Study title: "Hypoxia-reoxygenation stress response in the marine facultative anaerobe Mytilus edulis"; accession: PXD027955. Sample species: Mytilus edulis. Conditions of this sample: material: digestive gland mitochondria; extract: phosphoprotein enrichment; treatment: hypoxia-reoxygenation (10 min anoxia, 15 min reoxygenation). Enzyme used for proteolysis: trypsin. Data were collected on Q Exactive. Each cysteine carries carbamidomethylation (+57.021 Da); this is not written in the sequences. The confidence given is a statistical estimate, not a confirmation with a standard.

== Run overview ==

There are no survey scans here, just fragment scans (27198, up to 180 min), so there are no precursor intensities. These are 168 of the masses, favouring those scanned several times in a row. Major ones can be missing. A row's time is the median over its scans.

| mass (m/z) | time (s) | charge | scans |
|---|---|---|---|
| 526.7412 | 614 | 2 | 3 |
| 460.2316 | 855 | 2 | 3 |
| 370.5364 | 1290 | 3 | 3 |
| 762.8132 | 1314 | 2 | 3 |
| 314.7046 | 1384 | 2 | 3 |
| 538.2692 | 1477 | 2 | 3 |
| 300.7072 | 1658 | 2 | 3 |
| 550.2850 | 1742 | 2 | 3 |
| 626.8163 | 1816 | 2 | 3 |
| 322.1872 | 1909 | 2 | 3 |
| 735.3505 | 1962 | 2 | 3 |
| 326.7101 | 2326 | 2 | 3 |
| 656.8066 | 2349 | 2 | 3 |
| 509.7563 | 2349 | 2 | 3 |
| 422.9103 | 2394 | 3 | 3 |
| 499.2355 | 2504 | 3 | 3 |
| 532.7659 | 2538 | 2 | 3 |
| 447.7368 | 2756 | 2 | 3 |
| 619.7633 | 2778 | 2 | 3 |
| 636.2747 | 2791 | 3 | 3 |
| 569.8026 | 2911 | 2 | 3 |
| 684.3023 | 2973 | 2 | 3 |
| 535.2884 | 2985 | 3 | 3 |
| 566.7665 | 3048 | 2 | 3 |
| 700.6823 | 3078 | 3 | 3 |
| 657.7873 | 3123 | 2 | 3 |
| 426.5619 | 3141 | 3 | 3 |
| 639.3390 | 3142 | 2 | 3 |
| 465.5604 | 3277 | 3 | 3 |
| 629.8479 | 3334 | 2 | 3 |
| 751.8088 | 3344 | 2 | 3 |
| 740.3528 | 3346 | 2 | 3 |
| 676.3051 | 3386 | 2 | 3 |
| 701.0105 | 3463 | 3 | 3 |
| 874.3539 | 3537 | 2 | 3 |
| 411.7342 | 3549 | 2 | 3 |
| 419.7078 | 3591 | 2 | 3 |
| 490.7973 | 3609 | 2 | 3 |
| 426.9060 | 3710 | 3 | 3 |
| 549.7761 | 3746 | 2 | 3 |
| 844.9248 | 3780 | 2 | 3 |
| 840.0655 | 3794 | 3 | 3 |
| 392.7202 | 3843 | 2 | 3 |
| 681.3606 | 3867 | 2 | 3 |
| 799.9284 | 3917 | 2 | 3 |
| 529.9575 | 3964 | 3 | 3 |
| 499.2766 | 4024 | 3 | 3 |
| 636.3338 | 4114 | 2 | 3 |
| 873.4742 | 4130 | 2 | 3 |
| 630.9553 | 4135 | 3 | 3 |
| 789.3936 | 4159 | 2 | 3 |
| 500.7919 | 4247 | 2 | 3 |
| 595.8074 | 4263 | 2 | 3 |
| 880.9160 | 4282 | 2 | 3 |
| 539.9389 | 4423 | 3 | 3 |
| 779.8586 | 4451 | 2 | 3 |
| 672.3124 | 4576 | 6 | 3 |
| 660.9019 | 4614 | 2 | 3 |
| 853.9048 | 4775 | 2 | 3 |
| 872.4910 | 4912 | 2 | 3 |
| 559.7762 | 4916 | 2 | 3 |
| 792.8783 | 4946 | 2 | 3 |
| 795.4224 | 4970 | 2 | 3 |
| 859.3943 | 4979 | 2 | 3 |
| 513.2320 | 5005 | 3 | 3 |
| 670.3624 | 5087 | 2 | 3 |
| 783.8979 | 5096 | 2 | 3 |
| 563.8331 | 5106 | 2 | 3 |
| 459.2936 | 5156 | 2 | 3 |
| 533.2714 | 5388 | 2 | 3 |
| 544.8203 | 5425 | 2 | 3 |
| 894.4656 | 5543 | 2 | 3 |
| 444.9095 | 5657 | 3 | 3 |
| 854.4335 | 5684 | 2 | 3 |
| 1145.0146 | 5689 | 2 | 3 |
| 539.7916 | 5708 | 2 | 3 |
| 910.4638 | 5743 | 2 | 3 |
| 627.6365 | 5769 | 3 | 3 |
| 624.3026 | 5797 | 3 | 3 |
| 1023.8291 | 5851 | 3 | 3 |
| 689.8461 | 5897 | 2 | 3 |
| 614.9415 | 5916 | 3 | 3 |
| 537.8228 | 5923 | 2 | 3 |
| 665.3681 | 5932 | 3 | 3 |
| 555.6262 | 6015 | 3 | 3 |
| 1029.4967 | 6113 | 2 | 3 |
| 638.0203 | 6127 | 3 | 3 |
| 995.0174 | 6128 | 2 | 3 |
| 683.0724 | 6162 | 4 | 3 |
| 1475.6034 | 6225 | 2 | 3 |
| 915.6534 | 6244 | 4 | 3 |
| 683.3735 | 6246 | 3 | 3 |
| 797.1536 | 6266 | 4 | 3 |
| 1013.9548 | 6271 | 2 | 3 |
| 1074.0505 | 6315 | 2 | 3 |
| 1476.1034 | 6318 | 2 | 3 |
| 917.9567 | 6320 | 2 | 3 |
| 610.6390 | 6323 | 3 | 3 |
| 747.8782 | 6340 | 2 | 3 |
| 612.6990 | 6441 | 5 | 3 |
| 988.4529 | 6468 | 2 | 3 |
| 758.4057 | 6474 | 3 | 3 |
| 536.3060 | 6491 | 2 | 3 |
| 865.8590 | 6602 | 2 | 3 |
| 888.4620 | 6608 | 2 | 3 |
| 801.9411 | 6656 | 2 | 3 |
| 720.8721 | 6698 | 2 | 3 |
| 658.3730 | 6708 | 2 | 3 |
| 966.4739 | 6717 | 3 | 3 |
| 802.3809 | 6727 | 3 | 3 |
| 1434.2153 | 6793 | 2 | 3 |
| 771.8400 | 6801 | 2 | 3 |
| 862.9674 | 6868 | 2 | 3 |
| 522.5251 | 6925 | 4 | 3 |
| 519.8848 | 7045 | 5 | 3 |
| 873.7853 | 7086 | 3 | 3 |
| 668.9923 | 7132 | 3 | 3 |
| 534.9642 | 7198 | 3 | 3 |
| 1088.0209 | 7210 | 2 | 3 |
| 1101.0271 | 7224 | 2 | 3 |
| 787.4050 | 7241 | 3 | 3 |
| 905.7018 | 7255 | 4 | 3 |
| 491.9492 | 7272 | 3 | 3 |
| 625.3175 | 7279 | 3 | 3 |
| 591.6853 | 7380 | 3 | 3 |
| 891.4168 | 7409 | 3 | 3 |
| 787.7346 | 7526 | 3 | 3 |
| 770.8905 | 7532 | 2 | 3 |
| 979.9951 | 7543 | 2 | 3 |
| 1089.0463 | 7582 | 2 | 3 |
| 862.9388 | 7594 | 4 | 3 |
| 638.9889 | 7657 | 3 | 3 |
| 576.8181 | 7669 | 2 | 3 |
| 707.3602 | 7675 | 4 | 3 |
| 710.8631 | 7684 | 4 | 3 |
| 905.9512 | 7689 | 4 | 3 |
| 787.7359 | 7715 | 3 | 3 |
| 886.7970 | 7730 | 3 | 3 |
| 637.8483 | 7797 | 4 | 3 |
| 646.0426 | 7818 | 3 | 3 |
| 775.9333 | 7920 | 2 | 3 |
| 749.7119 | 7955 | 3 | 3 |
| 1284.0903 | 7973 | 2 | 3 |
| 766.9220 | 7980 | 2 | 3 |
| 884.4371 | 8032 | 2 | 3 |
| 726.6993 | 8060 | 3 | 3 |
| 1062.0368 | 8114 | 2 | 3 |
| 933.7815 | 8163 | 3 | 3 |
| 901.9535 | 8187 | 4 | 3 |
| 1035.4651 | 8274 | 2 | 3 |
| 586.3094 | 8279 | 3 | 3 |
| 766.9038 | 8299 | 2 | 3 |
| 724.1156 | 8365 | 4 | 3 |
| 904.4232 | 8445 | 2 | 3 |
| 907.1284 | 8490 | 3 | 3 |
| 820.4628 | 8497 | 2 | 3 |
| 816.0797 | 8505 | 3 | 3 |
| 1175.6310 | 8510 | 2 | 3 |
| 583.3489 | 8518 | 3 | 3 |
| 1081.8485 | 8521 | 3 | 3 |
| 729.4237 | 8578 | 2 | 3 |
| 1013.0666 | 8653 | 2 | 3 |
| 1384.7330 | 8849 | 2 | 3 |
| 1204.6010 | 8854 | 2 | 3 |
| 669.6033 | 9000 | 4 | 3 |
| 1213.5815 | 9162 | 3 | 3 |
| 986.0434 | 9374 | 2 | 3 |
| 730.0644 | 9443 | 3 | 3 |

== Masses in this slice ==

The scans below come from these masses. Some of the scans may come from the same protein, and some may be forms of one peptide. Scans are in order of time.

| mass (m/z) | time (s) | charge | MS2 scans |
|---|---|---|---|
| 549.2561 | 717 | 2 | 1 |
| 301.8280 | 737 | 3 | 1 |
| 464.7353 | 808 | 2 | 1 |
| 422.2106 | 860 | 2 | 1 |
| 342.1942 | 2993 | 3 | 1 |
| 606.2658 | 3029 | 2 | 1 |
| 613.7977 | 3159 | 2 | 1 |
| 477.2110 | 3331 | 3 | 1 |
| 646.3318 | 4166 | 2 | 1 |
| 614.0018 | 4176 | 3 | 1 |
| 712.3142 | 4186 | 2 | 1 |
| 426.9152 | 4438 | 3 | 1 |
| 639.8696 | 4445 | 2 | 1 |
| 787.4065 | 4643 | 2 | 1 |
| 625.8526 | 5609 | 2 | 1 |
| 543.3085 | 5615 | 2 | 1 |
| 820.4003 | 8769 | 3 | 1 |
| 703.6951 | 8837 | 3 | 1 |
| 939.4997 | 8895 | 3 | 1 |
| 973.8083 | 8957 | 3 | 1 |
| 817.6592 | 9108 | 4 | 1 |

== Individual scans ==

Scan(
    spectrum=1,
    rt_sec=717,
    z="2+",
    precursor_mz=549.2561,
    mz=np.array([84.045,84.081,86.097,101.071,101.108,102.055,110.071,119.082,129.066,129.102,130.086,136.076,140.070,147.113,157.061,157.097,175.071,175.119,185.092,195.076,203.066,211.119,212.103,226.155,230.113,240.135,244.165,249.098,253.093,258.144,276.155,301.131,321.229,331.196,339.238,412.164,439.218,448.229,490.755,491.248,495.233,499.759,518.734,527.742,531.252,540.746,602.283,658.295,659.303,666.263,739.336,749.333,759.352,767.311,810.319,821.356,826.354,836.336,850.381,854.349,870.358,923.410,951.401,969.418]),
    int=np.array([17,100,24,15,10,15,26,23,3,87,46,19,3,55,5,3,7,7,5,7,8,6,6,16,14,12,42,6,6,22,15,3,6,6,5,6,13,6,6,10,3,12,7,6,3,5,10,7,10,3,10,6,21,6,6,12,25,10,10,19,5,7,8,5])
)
Peak assignments:
147.113	y1 +K
244.165	y2 +P
331.196	y3 +S
870.358	y7
666.263	b5
767.311	b6 +T
854.349	b7 +S
951.401	b8 +P
129.102	y1-H2O
130.086	y1-NH3
226.155	y2-H2O
211.119	b2-NH3
836.336	b7-H2O
826.354	a7
540.746	precursor-NH3(2+)
84.081	imm. K-NH3
101.108	imm. K
136.076	imm. Y
Suggested sequence: ARDYCTSPK, confident
Source protein: GPS1 (MEDL_44002, A0A8S3TL95)

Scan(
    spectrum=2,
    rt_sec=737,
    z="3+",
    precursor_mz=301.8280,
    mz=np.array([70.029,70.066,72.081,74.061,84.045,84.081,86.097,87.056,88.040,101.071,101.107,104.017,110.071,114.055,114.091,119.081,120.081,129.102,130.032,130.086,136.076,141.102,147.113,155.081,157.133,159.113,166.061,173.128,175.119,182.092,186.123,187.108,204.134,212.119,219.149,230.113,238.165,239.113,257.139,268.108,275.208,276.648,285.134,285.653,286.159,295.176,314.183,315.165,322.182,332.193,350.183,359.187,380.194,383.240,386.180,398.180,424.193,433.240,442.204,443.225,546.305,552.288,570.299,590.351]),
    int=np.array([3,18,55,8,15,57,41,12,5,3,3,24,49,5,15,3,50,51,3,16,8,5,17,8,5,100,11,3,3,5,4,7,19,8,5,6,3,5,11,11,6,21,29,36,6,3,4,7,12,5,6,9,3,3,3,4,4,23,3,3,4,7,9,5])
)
Peak assignments:
147.113	y1 +K
74.061	y1(2+)
204.134	y2 +G
332.193	y3 +Q
433.240	y4 +T
570.299	y5 +H
285.653	y5(2+)
359.187	y6(2+) +F
187.108	b2 +SV
129.102	y1-H2O
130.086	y1-NH3
186.123	y2-H2O
314.183	y3-H2O
315.165	y3-NH3
552.288	y5-H2O
276.648	y5-H2O(2+)
350.183	y6-H2O(2+)
159.113	a2
230.113	internal TQ
239.113	internal HT
257.139	internal FH-CO
285.134	internal FH
386.180	internal FHT
424.193	internal HTQG
72.081	imm. V
84.045	imm. Q-NH3
84.081	imm. K-NH3
101.071	imm. Q
101.107	imm. K
110.071	imm. H
120.081	imm. F
Suggested sequence: SVFHTQGK, confident
Source protein: CAPN5 (MEDL_49413, A0A8S3U057)

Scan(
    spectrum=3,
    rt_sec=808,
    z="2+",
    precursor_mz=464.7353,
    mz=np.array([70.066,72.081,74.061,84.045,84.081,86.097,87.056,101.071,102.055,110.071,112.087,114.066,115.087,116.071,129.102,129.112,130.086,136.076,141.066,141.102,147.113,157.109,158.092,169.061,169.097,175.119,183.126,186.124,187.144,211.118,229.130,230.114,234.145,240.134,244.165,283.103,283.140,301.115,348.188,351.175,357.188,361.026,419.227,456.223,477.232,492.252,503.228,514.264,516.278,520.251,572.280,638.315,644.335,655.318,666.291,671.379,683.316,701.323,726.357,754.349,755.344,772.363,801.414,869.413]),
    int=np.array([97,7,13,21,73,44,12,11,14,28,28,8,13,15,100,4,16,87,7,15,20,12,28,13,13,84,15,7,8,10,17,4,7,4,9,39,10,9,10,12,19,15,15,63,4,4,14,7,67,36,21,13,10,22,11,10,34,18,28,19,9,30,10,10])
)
Peak assignments:
175.119	y1 +R
572.280	y4 +YYA
701.323	y5 +E
772.363	y6 +A
357.188	b3 +RAE
520.251	b4 +Y
683.316	b5 +Y
754.349	b6 +A
157.109	y1-H2O
158.092	y1-NH3
229.130	y2-NH3
755.344	y6-NH3
211.118	b2-NH3
503.228	b4-NH3
666.291	b5-NH3
129.112	a1
655.318	a5
726.357	a6
456.223	precursor-NH3(2+)
84.045	imm. E-H2O
102.055	imm. E
112.087	imm. R-NH3
136.076	imm. Y
Suggested sequence: RAEYYAR, confident
Source protein: CD109 (MEDL_2887, A0A8S3PUP2)

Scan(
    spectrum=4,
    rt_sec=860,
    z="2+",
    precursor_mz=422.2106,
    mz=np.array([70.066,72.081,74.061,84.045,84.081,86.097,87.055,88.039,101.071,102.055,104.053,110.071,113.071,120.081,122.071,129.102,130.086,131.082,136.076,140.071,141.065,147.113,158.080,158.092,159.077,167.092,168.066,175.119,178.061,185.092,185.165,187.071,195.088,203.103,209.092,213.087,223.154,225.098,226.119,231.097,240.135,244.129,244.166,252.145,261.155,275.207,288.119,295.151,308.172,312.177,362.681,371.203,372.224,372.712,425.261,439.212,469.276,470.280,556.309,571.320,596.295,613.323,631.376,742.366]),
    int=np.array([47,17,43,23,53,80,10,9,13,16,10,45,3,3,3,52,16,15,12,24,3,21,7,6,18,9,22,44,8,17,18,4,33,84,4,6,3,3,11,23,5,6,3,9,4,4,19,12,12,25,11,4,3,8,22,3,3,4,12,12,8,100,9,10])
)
Peak assignments:
175.119	y1 +R
312.177	y2 +H
425.261	y3 +I
613.323	y5 +GM
742.366	y6 +E
231.097	b2 +TE
288.119	b3 +G
158.092	y1-NH3
295.151	y2-NH3
596.295	y5-NH3
362.681	y6-H2O(2+)
213.087	b2-H2O
74.061	a1
203.103	a2
159.077	internal EG-CO
187.071	internal EG
439.212	internal GMIH
84.045	imm. E-H2O
86.097	imm. L/I
102.055	imm. E
104.053	imm. M
110.071	imm. H
Suggested sequence: TEGMIHR, confident
Source protein: CD109 (MEDL_2887, A0A8S3PUP2)

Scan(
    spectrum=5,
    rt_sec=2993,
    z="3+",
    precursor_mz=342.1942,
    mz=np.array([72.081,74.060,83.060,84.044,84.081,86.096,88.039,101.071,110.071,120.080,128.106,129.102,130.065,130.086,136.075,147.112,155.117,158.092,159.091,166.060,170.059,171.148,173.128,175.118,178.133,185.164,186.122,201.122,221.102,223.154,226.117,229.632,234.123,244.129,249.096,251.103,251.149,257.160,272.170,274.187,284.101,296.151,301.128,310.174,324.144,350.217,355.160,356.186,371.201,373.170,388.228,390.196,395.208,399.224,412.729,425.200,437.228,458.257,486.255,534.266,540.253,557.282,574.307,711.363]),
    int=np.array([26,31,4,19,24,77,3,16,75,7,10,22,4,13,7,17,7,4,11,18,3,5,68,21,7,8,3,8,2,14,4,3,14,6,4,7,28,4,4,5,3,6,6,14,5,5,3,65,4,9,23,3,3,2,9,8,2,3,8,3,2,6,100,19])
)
Peak assignments:
175.118	y1 +R
274.187	y2 +V
388.228	y3 +N
574.307	y4 +W
711.363	y5 +H
356.186	y5(2+)
412.729	y6(2+) +L
201.122	b2 +TV
158.092	y1-NH3
257.160	y2-NH3
371.201	y3-NH3
557.282	y4-NH3
74.060	a1
173.128	a2
223.154	internal LH-CO
251.149	internal LH
296.151	internal HW-CO
301.128	internal WN
324.144	internal HW
350.217	internal VLH
437.228	internal LHW
72.081	imm. V
86.096	imm. L/I
110.071	imm. H
159.091	imm. W
Suggested sequence: TVLHWNVR, confident
Source protein: NADH dehydrogenase [ubiquinone] 1 alpha subcomplex assembly factor 3 (MEDL_40076, A0A8S3T0F1)

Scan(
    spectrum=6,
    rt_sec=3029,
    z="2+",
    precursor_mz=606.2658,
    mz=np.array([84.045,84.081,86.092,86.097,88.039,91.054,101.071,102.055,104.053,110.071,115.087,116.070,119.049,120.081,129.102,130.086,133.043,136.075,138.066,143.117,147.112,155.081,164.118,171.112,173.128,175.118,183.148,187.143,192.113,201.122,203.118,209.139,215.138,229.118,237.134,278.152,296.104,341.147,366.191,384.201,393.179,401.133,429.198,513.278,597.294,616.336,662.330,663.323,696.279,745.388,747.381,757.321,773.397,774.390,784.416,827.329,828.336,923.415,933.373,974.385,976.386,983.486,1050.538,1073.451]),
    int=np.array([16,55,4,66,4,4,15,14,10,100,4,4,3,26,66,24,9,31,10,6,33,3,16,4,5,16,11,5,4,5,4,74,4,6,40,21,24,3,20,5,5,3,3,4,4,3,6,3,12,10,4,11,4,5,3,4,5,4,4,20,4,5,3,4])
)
Peak assignments:
147.112	y1 +K
278.152	y2 +M
393.179	y3 +D
696.279	y6 +STD
827.329	y7 +M
974.385	y8 +F
1073.451	y9 +V
237.134	b2 +HV
384.201	b3 +F
933.373	b8
129.102	y1-H2O
130.086	y1-NH3
366.191	b3-H2O
209.139	a2
84.081	imm. K-NH3
88.039	imm. D
104.053	imm. M
110.071	imm. H
120.081	imm. F
828.336	y7 isotope
Suggested sequence: HVFMSTDDMK with an M+1 precursor, confident
Source protein: CAPN5 (MEDL_49413, A0A8S3U057)

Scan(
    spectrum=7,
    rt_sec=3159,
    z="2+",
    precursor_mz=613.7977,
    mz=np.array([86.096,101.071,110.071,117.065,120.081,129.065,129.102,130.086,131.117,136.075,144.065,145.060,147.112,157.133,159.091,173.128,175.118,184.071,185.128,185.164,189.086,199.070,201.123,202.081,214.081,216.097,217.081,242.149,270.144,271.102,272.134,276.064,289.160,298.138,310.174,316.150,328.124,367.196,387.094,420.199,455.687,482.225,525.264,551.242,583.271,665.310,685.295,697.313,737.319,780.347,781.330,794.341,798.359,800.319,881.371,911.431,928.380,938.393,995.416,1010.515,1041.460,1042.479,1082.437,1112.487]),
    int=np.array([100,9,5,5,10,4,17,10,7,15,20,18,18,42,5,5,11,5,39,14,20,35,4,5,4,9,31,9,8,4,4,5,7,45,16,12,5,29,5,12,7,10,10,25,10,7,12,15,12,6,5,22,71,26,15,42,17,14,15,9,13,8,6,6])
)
Peak assignments:
147.112	y1 +K
310.174	y2 +Y
367.196	y3 +G
482.225	y4 +D
583.271	y5 +T
697.313	y6 +N
798.359	y7 +T
1010.515	y9 +VI
217.081	b2 +DT
316.150	b3 +V
129.102	y1-H2O
130.086	y1-NH3
780.347	y7-H2O
781.330	y7-NH3
199.070	b2-H2O
298.138	b3-H2O
189.086	a2
173.128	internal TV-CO
201.123	internal TV
216.097	internal TN
86.096	imm. L/I
136.075	imm. Y
Suggested sequence: DTVITNTDGYK, confident
Source protein: CD109 (MEDL_2887, A0A8S3PUP2)

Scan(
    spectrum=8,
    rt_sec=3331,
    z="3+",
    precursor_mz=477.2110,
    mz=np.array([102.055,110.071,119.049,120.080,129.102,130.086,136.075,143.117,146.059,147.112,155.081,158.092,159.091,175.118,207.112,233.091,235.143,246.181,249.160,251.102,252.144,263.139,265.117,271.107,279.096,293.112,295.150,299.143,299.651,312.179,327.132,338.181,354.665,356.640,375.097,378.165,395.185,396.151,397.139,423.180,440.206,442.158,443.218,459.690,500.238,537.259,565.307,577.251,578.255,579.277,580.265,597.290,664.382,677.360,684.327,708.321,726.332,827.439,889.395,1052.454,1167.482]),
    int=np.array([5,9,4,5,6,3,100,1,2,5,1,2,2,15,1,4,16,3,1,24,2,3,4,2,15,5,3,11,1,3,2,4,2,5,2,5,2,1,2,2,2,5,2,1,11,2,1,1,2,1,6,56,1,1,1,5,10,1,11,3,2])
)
Peak assignments:
175.118	y1 +R
312.179	y2 +H
443.218	y3 +M
500.238	y4 +G
597.290	y5 +P
726.332	y6 +E
889.395	y7 +Y
1052.454	y8 +Y
1167.482	y9 +D
263.139	b2 +VY
378.165	b3 +D
158.092	y1-NH3
295.150	y2-NH3
580.265	y5-NH3
708.321	y6-H2O
354.665	y6-H2O(2+)
235.143	a2
155.081	internal PG
251.102	internal YD-CO
265.117	internal YE-CO
279.096	internal YD
293.112	internal YE
327.132	internal YY
423.180	internal PGMH
442.158	internal YDY
102.055	imm. E
110.071	imm. H
136.075	imm. Y
Suggested sequence: VYDYYEPGMHR, confident
Source protein: CD109 (MEDL_2887, A0A8S3PUP2)

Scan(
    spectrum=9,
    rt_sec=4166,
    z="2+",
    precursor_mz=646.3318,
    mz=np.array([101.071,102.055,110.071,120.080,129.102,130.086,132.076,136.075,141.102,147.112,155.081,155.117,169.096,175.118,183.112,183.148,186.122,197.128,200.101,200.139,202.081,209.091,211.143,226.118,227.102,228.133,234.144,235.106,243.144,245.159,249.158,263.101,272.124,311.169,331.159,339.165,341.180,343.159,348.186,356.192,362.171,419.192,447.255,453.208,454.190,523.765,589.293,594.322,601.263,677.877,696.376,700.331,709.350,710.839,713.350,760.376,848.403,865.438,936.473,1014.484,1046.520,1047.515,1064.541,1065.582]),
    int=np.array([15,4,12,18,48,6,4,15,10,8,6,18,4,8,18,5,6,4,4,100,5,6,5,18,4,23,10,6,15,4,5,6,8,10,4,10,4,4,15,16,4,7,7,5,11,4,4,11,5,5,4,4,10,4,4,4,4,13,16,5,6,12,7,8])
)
Peak assignments:
234.144	y2 +KS
348.186	y3 +N
447.255	y4 +V
594.322	y5 +F
709.350	y6 +D
865.438	y8 +GV
936.473	y9 +A
1064.541	y10 +Q
228.133	b2 +NI
356.192	b3 +Q
331.159	y3-NH3
848.403	y8-NH3
1046.520	y10-H2O
1047.515	y10-NH3
523.765	y10-H2O(2+)
339.165	b3-NH3
200.139	a2
200.101	internal QA
235.106	internal DF-CO
243.144	internal NK
263.101	internal DF
272.124	internal GVD
343.159	internal AGVD
362.171	internal VDF
419.192	internal GVDF
101.071	imm. Q
120.080	imm. F
Suggested sequence: NIQAGVDFVNKS, confident
Source protein: Malate dehydrogenase (MEDL_62809, A0A8S3V8F3)

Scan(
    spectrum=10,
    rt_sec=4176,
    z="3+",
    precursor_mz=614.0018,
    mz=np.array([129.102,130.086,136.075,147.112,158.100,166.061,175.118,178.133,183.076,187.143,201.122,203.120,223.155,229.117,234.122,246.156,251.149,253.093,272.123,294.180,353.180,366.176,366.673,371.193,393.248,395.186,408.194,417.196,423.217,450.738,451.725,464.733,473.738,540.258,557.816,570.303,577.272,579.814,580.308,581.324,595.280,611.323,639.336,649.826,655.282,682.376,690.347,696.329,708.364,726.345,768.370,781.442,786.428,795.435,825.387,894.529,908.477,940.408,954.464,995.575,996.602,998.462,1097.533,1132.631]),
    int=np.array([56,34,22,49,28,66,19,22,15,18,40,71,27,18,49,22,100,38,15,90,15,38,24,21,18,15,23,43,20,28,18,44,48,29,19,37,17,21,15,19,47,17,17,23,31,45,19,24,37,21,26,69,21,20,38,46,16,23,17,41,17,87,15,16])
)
Peak assignments:
147.112	y1 +K
294.180	y2 +F
393.248	y3 +V
581.324	y5 +ST
682.376	y6 +T
781.442	y7 +V
894.529	y8 +I
995.575	y9 +T
1132.631	y10 +H
795.435	y14(2+)
251.149	b2 +IH
366.176	b3 +D
580.308	b5 +LT
708.364	b6 +Q
423.217	b7(2+) +H
473.738	b8(2+) +T
579.814	b10(2+) +IV
129.102	y1-H2O
130.086	y1-NH3
557.816	y10-H2O(2+)
786.428	y14-H2O(2+)
464.733	b8-H2O(2+)
223.155	a2
201.122	internal VT
229.117	internal DL
253.093	internal HD
Suggested sequence: IHDLTQHTIVTSTVFK, confident
Source protein: CAPN5 (MEDL_49413, A0A8S3U057)

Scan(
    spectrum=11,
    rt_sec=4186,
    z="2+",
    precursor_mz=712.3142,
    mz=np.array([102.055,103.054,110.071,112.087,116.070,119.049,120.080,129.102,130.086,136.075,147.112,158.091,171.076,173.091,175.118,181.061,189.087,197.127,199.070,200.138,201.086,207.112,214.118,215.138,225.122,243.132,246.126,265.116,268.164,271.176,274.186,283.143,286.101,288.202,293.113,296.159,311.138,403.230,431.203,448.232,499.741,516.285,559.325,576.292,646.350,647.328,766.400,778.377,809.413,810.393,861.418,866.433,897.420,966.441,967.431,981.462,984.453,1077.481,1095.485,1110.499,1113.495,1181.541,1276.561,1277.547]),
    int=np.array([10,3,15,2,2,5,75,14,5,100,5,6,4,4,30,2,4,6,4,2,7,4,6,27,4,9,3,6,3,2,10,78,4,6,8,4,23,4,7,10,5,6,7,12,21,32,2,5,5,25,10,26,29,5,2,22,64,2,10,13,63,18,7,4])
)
Peak assignments:
175.118	y1 +R
288.202	y2 +L
448.232	y3 +C
576.292	y4 +Q
647.328	y5 +A
810.393	y6 +Y
897.420	y7 +S
984.453	y8 +S
1113.495	y9 +E
1276.561	y10 +Y
311.138	b2 +FY
158.091	y1-NH3
271.176	y2-NH3
431.203	y3-NH3
966.441	y8-H2O
967.431	y8-NH3
1095.485	y9-H2O
283.143	a2
265.116	internal YE-CO
293.113	internal YE
102.055	imm. E
112.087	imm. R-NH3
120.080	imm. F
136.075	imm. Y
Suggested sequence: FYESSYAQCLR, fairly confident
Source protein: GPS1 (MEDL_44002, A0A8S3TL95)

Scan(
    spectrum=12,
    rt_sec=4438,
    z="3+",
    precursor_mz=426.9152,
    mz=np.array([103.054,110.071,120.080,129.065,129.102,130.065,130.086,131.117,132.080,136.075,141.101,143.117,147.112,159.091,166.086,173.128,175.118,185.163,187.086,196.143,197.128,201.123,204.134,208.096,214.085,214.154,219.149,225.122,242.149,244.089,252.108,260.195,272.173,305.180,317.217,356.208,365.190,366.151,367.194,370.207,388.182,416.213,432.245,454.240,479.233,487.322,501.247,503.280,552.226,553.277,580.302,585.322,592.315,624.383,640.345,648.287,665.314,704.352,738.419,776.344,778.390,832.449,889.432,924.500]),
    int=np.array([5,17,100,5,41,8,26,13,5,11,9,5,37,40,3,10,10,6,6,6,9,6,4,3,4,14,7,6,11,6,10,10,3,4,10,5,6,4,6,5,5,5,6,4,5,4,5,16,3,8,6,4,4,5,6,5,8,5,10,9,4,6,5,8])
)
Peak assignments:
147.112	y1 +K
260.195	y2 +L
487.322	y4 +NI
624.383	y5 +H
738.419	y6 +N
924.500	y7 +W
242.149	b2 +IQ
129.102	y1-H2O
130.086	y1-NH3
454.240	y7-NH3(2+)
225.122	b2-NH3
889.432	b7-NH3
214.154	a2
365.190	internal HNI
366.151	internal NHN
479.233	internal NHNI
552.226	internal WNHN
110.071	imm. H
159.091	imm. W
Suggested sequence: IQIWNHNILK, confident
Source protein: CAPN5 (MEDL_49413, A0A8S3U057)

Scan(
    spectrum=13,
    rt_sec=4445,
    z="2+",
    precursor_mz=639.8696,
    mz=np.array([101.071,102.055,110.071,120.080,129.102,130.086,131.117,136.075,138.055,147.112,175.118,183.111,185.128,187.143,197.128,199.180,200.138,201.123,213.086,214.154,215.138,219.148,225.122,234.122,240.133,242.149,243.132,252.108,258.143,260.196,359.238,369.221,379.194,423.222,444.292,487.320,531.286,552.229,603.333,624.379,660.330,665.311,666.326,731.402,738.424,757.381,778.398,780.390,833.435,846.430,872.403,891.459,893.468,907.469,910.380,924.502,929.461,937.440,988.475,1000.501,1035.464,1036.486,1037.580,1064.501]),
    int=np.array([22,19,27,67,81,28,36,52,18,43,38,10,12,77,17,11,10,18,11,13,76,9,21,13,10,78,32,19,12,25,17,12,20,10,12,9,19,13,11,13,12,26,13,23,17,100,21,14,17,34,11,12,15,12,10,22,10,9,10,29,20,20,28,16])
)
Same neutral mass as scan 12, in a different charge state and at about the same time. Recurring here: scan 12's b2, y1, y2, y4, y5, y6 and y7.
Peak assignments:
147.112	y1 +K
260.196	y2 +L
487.320	y4 +NI
624.379	y5 +H
738.424	y6 +N
924.502	y7 +W
1037.580	y8 +I
242.149	b2 +IQ
129.102	y1-H2O
130.086	y1-NH3
907.469	y7-NH3
225.122	b2-NH3
214.154	a2
552.229	internal WNHN
101.071	imm. Q
110.071	imm. H
Suggested sequence: IQIWNHNILK, confident
Source protein: CAPN5 (MEDL_49413, A0A8S3U057)

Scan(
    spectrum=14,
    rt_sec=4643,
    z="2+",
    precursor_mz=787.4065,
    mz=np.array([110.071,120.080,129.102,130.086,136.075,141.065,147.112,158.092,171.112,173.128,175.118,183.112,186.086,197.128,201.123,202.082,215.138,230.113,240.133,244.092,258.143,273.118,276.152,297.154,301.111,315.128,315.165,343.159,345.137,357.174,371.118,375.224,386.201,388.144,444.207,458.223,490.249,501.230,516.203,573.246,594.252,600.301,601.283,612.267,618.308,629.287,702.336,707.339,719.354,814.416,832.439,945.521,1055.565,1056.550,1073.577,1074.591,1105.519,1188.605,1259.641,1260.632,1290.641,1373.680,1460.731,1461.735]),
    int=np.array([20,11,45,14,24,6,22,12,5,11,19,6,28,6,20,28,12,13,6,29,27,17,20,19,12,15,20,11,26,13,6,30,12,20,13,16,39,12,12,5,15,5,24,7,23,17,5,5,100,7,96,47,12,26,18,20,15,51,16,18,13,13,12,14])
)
Peak assignments:
147.112	y1 +K
276.152	y2 +E
375.224	y3 +V
490.249	y4 +D
618.308	y5 +Q
719.354	y6 +T
832.439	y7 +L
945.521	y8 +L
1073.577	y9 +Q
1188.605	y10 +D
1259.641	y11 +A
1373.680	y12 +N
1460.731	y13 +S
201.123	b2 +IS
315.165	b3 +N
386.201	b4 +A
501.230	b5 +D
629.287	b6 +Q
129.102	y1-H2O
130.086	y1-NH3
258.143	y2-H2O
600.301	y5-H2O
601.283	y5-NH3
1055.565	y9-H2O
1056.550	y9-NH3
183.112	b2-H2O
297.154	b3-H2O
612.267	b6-NH3
173.128	a2
158.092	internal NA-CO
186.086	internal NA
197.128	internal LT-H2O
202.082	internal SN
215.138	internal LT
230.113	internal TQ
244.092	internal DQ
273.118	internal SNA
301.111	internal NAD
315.128	internal ADQ
343.159	internal QDV
345.137	internal TQD
357.174	internal DQL
388.144	internal SNAD
444.207	internal TQDV
458.223	internal LTQD
1461.735	y13 isotope
Suggested sequence: ISNADQLLTQDVEK, confident
Source protein: ABCD3 (MEDL_44810, A0A8S3TEX9)

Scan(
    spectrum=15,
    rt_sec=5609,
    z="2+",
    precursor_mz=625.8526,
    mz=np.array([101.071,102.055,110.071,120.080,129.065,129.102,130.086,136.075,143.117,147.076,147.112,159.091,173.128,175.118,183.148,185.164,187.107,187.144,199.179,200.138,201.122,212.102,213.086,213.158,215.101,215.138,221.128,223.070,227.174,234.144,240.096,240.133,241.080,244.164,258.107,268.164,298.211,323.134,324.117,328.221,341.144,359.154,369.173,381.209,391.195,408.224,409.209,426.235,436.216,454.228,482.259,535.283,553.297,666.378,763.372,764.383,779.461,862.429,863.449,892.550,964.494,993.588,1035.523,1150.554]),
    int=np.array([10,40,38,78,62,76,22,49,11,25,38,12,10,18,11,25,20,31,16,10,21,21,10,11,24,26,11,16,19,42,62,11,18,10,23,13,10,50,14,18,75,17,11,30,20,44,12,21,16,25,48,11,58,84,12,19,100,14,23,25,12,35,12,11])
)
Peak assignments:
147.112	y1 +K
234.144	y2 +S
381.209	y3 +F
482.259	y4 +T
553.297	y5 +A
666.378	y6 +L
779.461	y7 +I
892.550	y8 +I
993.588	y9 +T
258.107	b2 +EQ
359.154	b3 +T
129.102	y1-H2O
130.086	y1-NH3
535.283	y5-H2O
240.096	b2-H2O
241.080	b2-NH3
341.144	b3-H2O
454.228	b4-H2O
102.055	a1
187.144	internal TI-CO
199.179	internal II-CO
215.138	internal TI
227.174	internal II
298.211	internal ILA
328.221	internal TII
101.071	imm. Q
120.080	imm. F
Suggested sequence: EQTIILATFSK, confident
Source protein: ABCD3 (MEDL_44810, A0A8S3TEX9)

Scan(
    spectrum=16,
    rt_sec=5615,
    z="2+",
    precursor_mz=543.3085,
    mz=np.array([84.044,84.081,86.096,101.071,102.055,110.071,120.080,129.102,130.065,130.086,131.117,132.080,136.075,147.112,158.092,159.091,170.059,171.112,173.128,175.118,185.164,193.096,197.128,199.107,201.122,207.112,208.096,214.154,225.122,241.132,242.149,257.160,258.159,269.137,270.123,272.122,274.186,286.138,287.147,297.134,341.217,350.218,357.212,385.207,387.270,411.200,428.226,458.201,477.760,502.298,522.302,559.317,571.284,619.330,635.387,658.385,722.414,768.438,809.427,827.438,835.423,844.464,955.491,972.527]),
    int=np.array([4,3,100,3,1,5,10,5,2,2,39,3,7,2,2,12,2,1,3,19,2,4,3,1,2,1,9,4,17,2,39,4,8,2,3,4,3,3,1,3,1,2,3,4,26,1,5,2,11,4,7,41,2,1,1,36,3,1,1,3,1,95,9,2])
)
Peak assignments:
175.118	y1 +R
274.186	y2 +V
387.270	y3 +I
502.298	y4 +D
559.317	y5 +G
658.385	y6 +V
844.464	y7 +W
972.527	y8 +Q
242.149	b2 +LQ
428.226	b3 +W
158.092	y1-NH3
257.160	y2-NH3
827.438	y7-NH3
955.491	y8-NH3
477.760	y8-H2O(2+)
225.122	b2-NH3
411.200	b3-NH3
214.154	a2
272.122	internal VGD
286.138	internal GDI
385.207	internal VGDI
458.201	internal WVGD
84.044	imm. Q-NH3
86.096	imm. L/I
101.071	imm. Q
159.091	imm. W
Suggested sequence: LQWVGDIVR, confident
Source protein: CD109 (MEDL_2887, A0A8S3PUP2)

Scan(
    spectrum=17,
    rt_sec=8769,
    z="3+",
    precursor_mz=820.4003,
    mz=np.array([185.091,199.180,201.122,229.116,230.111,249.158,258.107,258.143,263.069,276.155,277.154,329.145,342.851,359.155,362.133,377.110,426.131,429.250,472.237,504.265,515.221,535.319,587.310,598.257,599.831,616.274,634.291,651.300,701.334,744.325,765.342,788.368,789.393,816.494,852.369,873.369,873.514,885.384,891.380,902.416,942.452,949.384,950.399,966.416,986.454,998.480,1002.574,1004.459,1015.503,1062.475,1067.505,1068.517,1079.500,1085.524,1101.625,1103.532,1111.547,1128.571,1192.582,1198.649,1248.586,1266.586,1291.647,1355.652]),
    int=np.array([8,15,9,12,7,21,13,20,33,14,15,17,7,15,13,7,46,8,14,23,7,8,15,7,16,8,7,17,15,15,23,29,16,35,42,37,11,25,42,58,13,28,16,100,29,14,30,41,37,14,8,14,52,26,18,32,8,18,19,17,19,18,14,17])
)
Peak assignments: no ion series assigned
Suggested sequence: unknown

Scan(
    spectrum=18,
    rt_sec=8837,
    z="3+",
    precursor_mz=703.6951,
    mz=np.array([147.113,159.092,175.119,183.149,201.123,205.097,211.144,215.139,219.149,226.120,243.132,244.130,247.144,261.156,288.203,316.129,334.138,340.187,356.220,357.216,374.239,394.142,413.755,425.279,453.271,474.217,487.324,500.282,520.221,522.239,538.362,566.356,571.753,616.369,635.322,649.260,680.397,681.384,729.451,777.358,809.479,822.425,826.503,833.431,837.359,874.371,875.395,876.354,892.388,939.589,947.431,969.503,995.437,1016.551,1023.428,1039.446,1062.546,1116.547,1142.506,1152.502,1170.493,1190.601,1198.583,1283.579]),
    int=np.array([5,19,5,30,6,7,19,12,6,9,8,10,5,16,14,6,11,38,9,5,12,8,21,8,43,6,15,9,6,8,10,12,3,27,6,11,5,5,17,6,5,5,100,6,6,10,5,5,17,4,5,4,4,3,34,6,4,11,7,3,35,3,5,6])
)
Peak assignments:
147.113	y1 +K
261.156	y2 +N
374.239	y3 +L
487.324	y4 +L
616.369	y5 +E
729.451	y6 +I
826.503	y7 +P
413.755	y7(2+)
939.589	y8 +I
205.097	b2 +FG
334.138	b3 +E
520.221	b4 +W
649.260	b5 +E
777.358	b6 +K
892.388	b7 +D
1023.428	b8 +M
1170.493	b9 +F
1283.579	b10 +I
244.130	y2-NH3
357.216	y3-NH3
356.220	y6-H2O(2+)
809.479	y7-NH3
316.129	b3-H2O
874.371	b7-H2O
995.437	a8
1142.506	a9
183.149	internal IP-CO
211.144	internal IP
215.139	internal IE-CO
243.132	internal IE
340.187	internal PIE
394.142	internal DMF
453.271	internal IPIE
522.239	internal KDMF
566.356	internal PIELL
680.397	internal PIELLN
159.092	imm. W
Suggested sequence: FGEWEKDMFIPIELLNK, confident
Source protein: CD109 (MEDL_2887, A0A8S3PUP2)

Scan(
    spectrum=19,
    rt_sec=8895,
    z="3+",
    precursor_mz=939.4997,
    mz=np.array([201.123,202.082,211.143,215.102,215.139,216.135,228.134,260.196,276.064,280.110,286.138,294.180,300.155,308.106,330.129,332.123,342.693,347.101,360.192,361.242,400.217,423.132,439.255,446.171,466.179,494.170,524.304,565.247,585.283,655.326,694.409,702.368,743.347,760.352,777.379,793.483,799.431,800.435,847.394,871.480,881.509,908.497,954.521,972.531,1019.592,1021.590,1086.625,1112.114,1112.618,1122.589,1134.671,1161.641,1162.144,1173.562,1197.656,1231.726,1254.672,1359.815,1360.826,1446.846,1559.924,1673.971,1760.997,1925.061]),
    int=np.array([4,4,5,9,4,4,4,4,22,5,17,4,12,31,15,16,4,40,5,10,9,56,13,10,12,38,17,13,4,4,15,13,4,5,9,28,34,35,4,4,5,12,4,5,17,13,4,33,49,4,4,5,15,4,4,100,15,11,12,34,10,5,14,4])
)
Peak assignments:
260.196	y2 +IK
361.242	y3 +T
524.304	y4 +Y
694.409	y6 +GL
793.483	y7 +V
908.497	y8 +D
1021.590	y9 +L
1134.671	y10 +L
1231.726	y11 +P
1359.815	y12 +K
1446.846	y13 +S
1559.924	y14 +L
1673.971	y15 +N
1760.997	y16 +S
1112.114	y20(2+)
1161.641	y21(2+) +V
1254.672	y23(2+) +DA
308.106	b2 +FC
423.132	b3 +D
494.170	b4 +A
280.110	a2
201.123	internal LS
202.082	internal SN
211.143	internal PL
215.102	internal DV
215.139	internal TI
216.135	internal SK
228.134	internal NL
276.064	internal CD
286.138	internal DAV
300.155	internal GEL
347.101	internal CDA
439.255	internal PLLD
1112.618	y20(2+) isotope
1162.144	y21(2+) isotope
1360.826	y12 isotope
Suggested sequence: FCDAVGELYSNLSKPLLDVGLYTIK with an M+1 precursor, fairly confident
Source protein: ABCD3 (MEDL_44810, A0A8S3TEX9)

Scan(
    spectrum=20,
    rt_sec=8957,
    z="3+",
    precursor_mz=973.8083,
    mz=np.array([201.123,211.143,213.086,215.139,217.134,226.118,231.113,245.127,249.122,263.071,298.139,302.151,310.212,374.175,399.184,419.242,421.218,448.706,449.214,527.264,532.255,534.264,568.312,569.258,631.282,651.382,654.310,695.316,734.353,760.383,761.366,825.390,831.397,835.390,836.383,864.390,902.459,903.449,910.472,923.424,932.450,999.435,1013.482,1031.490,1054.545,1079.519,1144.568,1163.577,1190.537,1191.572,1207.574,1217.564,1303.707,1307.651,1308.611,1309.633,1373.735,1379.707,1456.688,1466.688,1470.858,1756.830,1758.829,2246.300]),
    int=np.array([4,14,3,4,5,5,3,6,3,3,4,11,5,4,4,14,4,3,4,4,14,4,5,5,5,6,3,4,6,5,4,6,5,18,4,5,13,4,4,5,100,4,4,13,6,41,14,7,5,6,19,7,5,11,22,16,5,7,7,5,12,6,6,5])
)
Peak assignments:
419.242	y3 +IMR
534.264	y4 +D
734.353	y6 +AE
835.390	y7 +T
932.450	y8 +P
1079.519	y9 +F
1207.574	y10 +Q
1308.611	y11 +T
1756.830	y15
864.390	b8
1163.577	b11 +VVT
1190.537	y10-NH3
527.264	b5-H2O
201.123	internal VT
215.139	internal LT
217.134	internal FP-CO
231.113	internal FT-H2O
245.127	internal FP
249.122	internal FT
302.151	internal PGF
399.184	internal PTAE
449.214	internal PGFF
Suggested sequence: AVLTCFGDVVTPGFFTQFPTAEDIMR, fairly confident
Source protein: CD109 (MEDL_2887, A0A8S3PUP2)

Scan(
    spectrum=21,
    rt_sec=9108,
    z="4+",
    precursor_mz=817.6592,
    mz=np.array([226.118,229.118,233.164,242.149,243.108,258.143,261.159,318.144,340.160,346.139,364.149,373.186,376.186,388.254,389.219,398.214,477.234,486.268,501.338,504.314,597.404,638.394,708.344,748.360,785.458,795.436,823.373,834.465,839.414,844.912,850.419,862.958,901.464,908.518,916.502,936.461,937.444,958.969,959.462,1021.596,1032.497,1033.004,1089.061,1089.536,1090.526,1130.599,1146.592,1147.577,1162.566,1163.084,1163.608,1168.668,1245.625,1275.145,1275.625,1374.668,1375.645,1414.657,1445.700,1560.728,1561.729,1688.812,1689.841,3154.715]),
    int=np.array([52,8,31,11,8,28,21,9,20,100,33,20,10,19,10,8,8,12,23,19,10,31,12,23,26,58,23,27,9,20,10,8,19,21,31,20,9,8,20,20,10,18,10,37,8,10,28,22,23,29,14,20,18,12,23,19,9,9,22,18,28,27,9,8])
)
Peak assignments:
388.254	y3 +LQK
501.338	y4 +L
638.394	y5 +H
785.458	y6 +F
916.502	y7 +M
1130.599	y9 +DV
1245.625	y10 +D
1374.668	y11 +E
1445.700	y12 +A
1560.728	y13 +D
1688.812	y14 +K
844.912	y14(2+)
901.464	y15(2+) +I
958.969	y16(2+) +D
1032.497	y17(2+) +F
1089.061	y18(2+) +L
1162.566	y19(2+) +F
1275.145	y21(2+) +PQ
850.419	y21(3+)
364.149	b3 +DTF
477.234	b4 +L
258.143	y2-NH3
346.139	b3-H2O
1689.841	b14-H2O
226.118	internal PQ
229.118	internal DI
233.164	internal FL-CO
242.149	internal LQ
243.108	internal QN
261.159	internal FL
340.160	internal QNP
373.186	internal PQF
376.186	internal LFD
389.219	internal FLQ
398.214	internal FHL
486.268	internal PQFL
748.360	internal PQFLFD
1033.004	y17(2+) isotope
1561.729	y13 isotope
Suggested sequence: DTFLQNPQFLFDIKDAEDDVMFHLLQK, confident
Source protein: CAPN5 (MEDL_49413, A0A8S3U057)

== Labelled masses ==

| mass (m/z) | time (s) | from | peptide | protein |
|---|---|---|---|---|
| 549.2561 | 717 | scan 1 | ARDYCTSPK | GPS1 (A0A8S3TL95) |
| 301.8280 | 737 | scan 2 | SVFHTQGK | CAPN5 (A0A8S3U057) |
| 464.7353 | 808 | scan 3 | RAEYYAR | CD109 (A0A8S3PUP2) |
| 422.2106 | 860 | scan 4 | TEGMIHR | CD109 (A0A8S3PUP2) |
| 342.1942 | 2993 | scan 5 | TVLHWNVR | NADH dehydrogenase [ubiquinone] 1 alpha subcomplex assembly factor 3 (A0A8S3T0F1) |
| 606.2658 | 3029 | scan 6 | HVFMSTDDMK with an M+1 precursor | CAPN5 (A0A8S3U057) |
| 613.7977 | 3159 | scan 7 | DTVITNTDGYK | CD109 (A0A8S3PUP2) |
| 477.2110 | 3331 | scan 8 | VYDYYEPGMHR | CD109 (A0A8S3PUP2) |
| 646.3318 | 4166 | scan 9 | NIQAGVDFVNKS | Malate dehydrogenase (A0A8S3V8F3) |
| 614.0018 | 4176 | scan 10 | IHDLTQHTIVTSTVFK | CAPN5 (A0A8S3U057) |
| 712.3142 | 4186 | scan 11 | FYESSYAQCLR | GPS1 (A0A8S3TL95) |
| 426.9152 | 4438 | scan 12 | IQIWNHNILK | CAPN5 (A0A8S3U057) |
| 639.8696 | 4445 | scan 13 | IQIWNHNILK | CAPN5 (A0A8S3U057) |
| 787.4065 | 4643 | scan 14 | ISNADQLLTQDVEK | ABCD3 (A0A8S3TEX9) |
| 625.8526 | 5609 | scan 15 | EQTIILATFSK | ABCD3 (A0A8S3TEX9) |
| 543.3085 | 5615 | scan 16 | LQWVGDIVR | CD109 (A0A8S3PUP2) |
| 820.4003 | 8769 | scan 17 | not assigned | - |
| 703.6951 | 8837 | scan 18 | FGEWEKDMFIPIELLNK | CD109 (A0A8S3PUP2) |
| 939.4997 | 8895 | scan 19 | FCDAVGELYSNLSKPLLDVGLYTIK with an M+1 precursor | ABCD3 (A0A8S3TEX9) |
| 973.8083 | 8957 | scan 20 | AVLTCFGDVVTPGFFTQFPTAEDIMR | CD109 (A0A8S3PUP2) |
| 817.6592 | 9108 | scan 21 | DTFLQNPQFLFDIKDAEDDVMFHLLQK | CAPN5 (A0A8S3U057) |

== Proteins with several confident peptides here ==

- Scans 1 and 11: 2 peptides of GPS1 (MEDL_44002, A0A8S3TL95). These scans cover residues 194-202 and 338-348 of its 496 residues.
- Scans 2, 6, 10, 12, 13 and 21: 5 peptides of CAPN5 (MEDL_49413, A0A8S3U057). These scans cover residues 522-529, 864-890, 918-933, 1061-1070 and 1077-1086 of its 1122 residues.
- Scans 3, 4, 7, 8, 16, 18 and 20: 7 peptides of CD109 (MEDL_2887, A0A8S3PUP2). These scans cover residues 49-59, 382-390, 707-713, 948-973, 1057-1073, 1447-1453 and 1490-1500 of its 1558 residues.
- Scans 14, 15 and 19: 3 peptides of ABCD3 (MEDL_44810, A0A8S3TEX9). These scans cover residues 41-54, 239-263 and 331-341 of its 533 residues.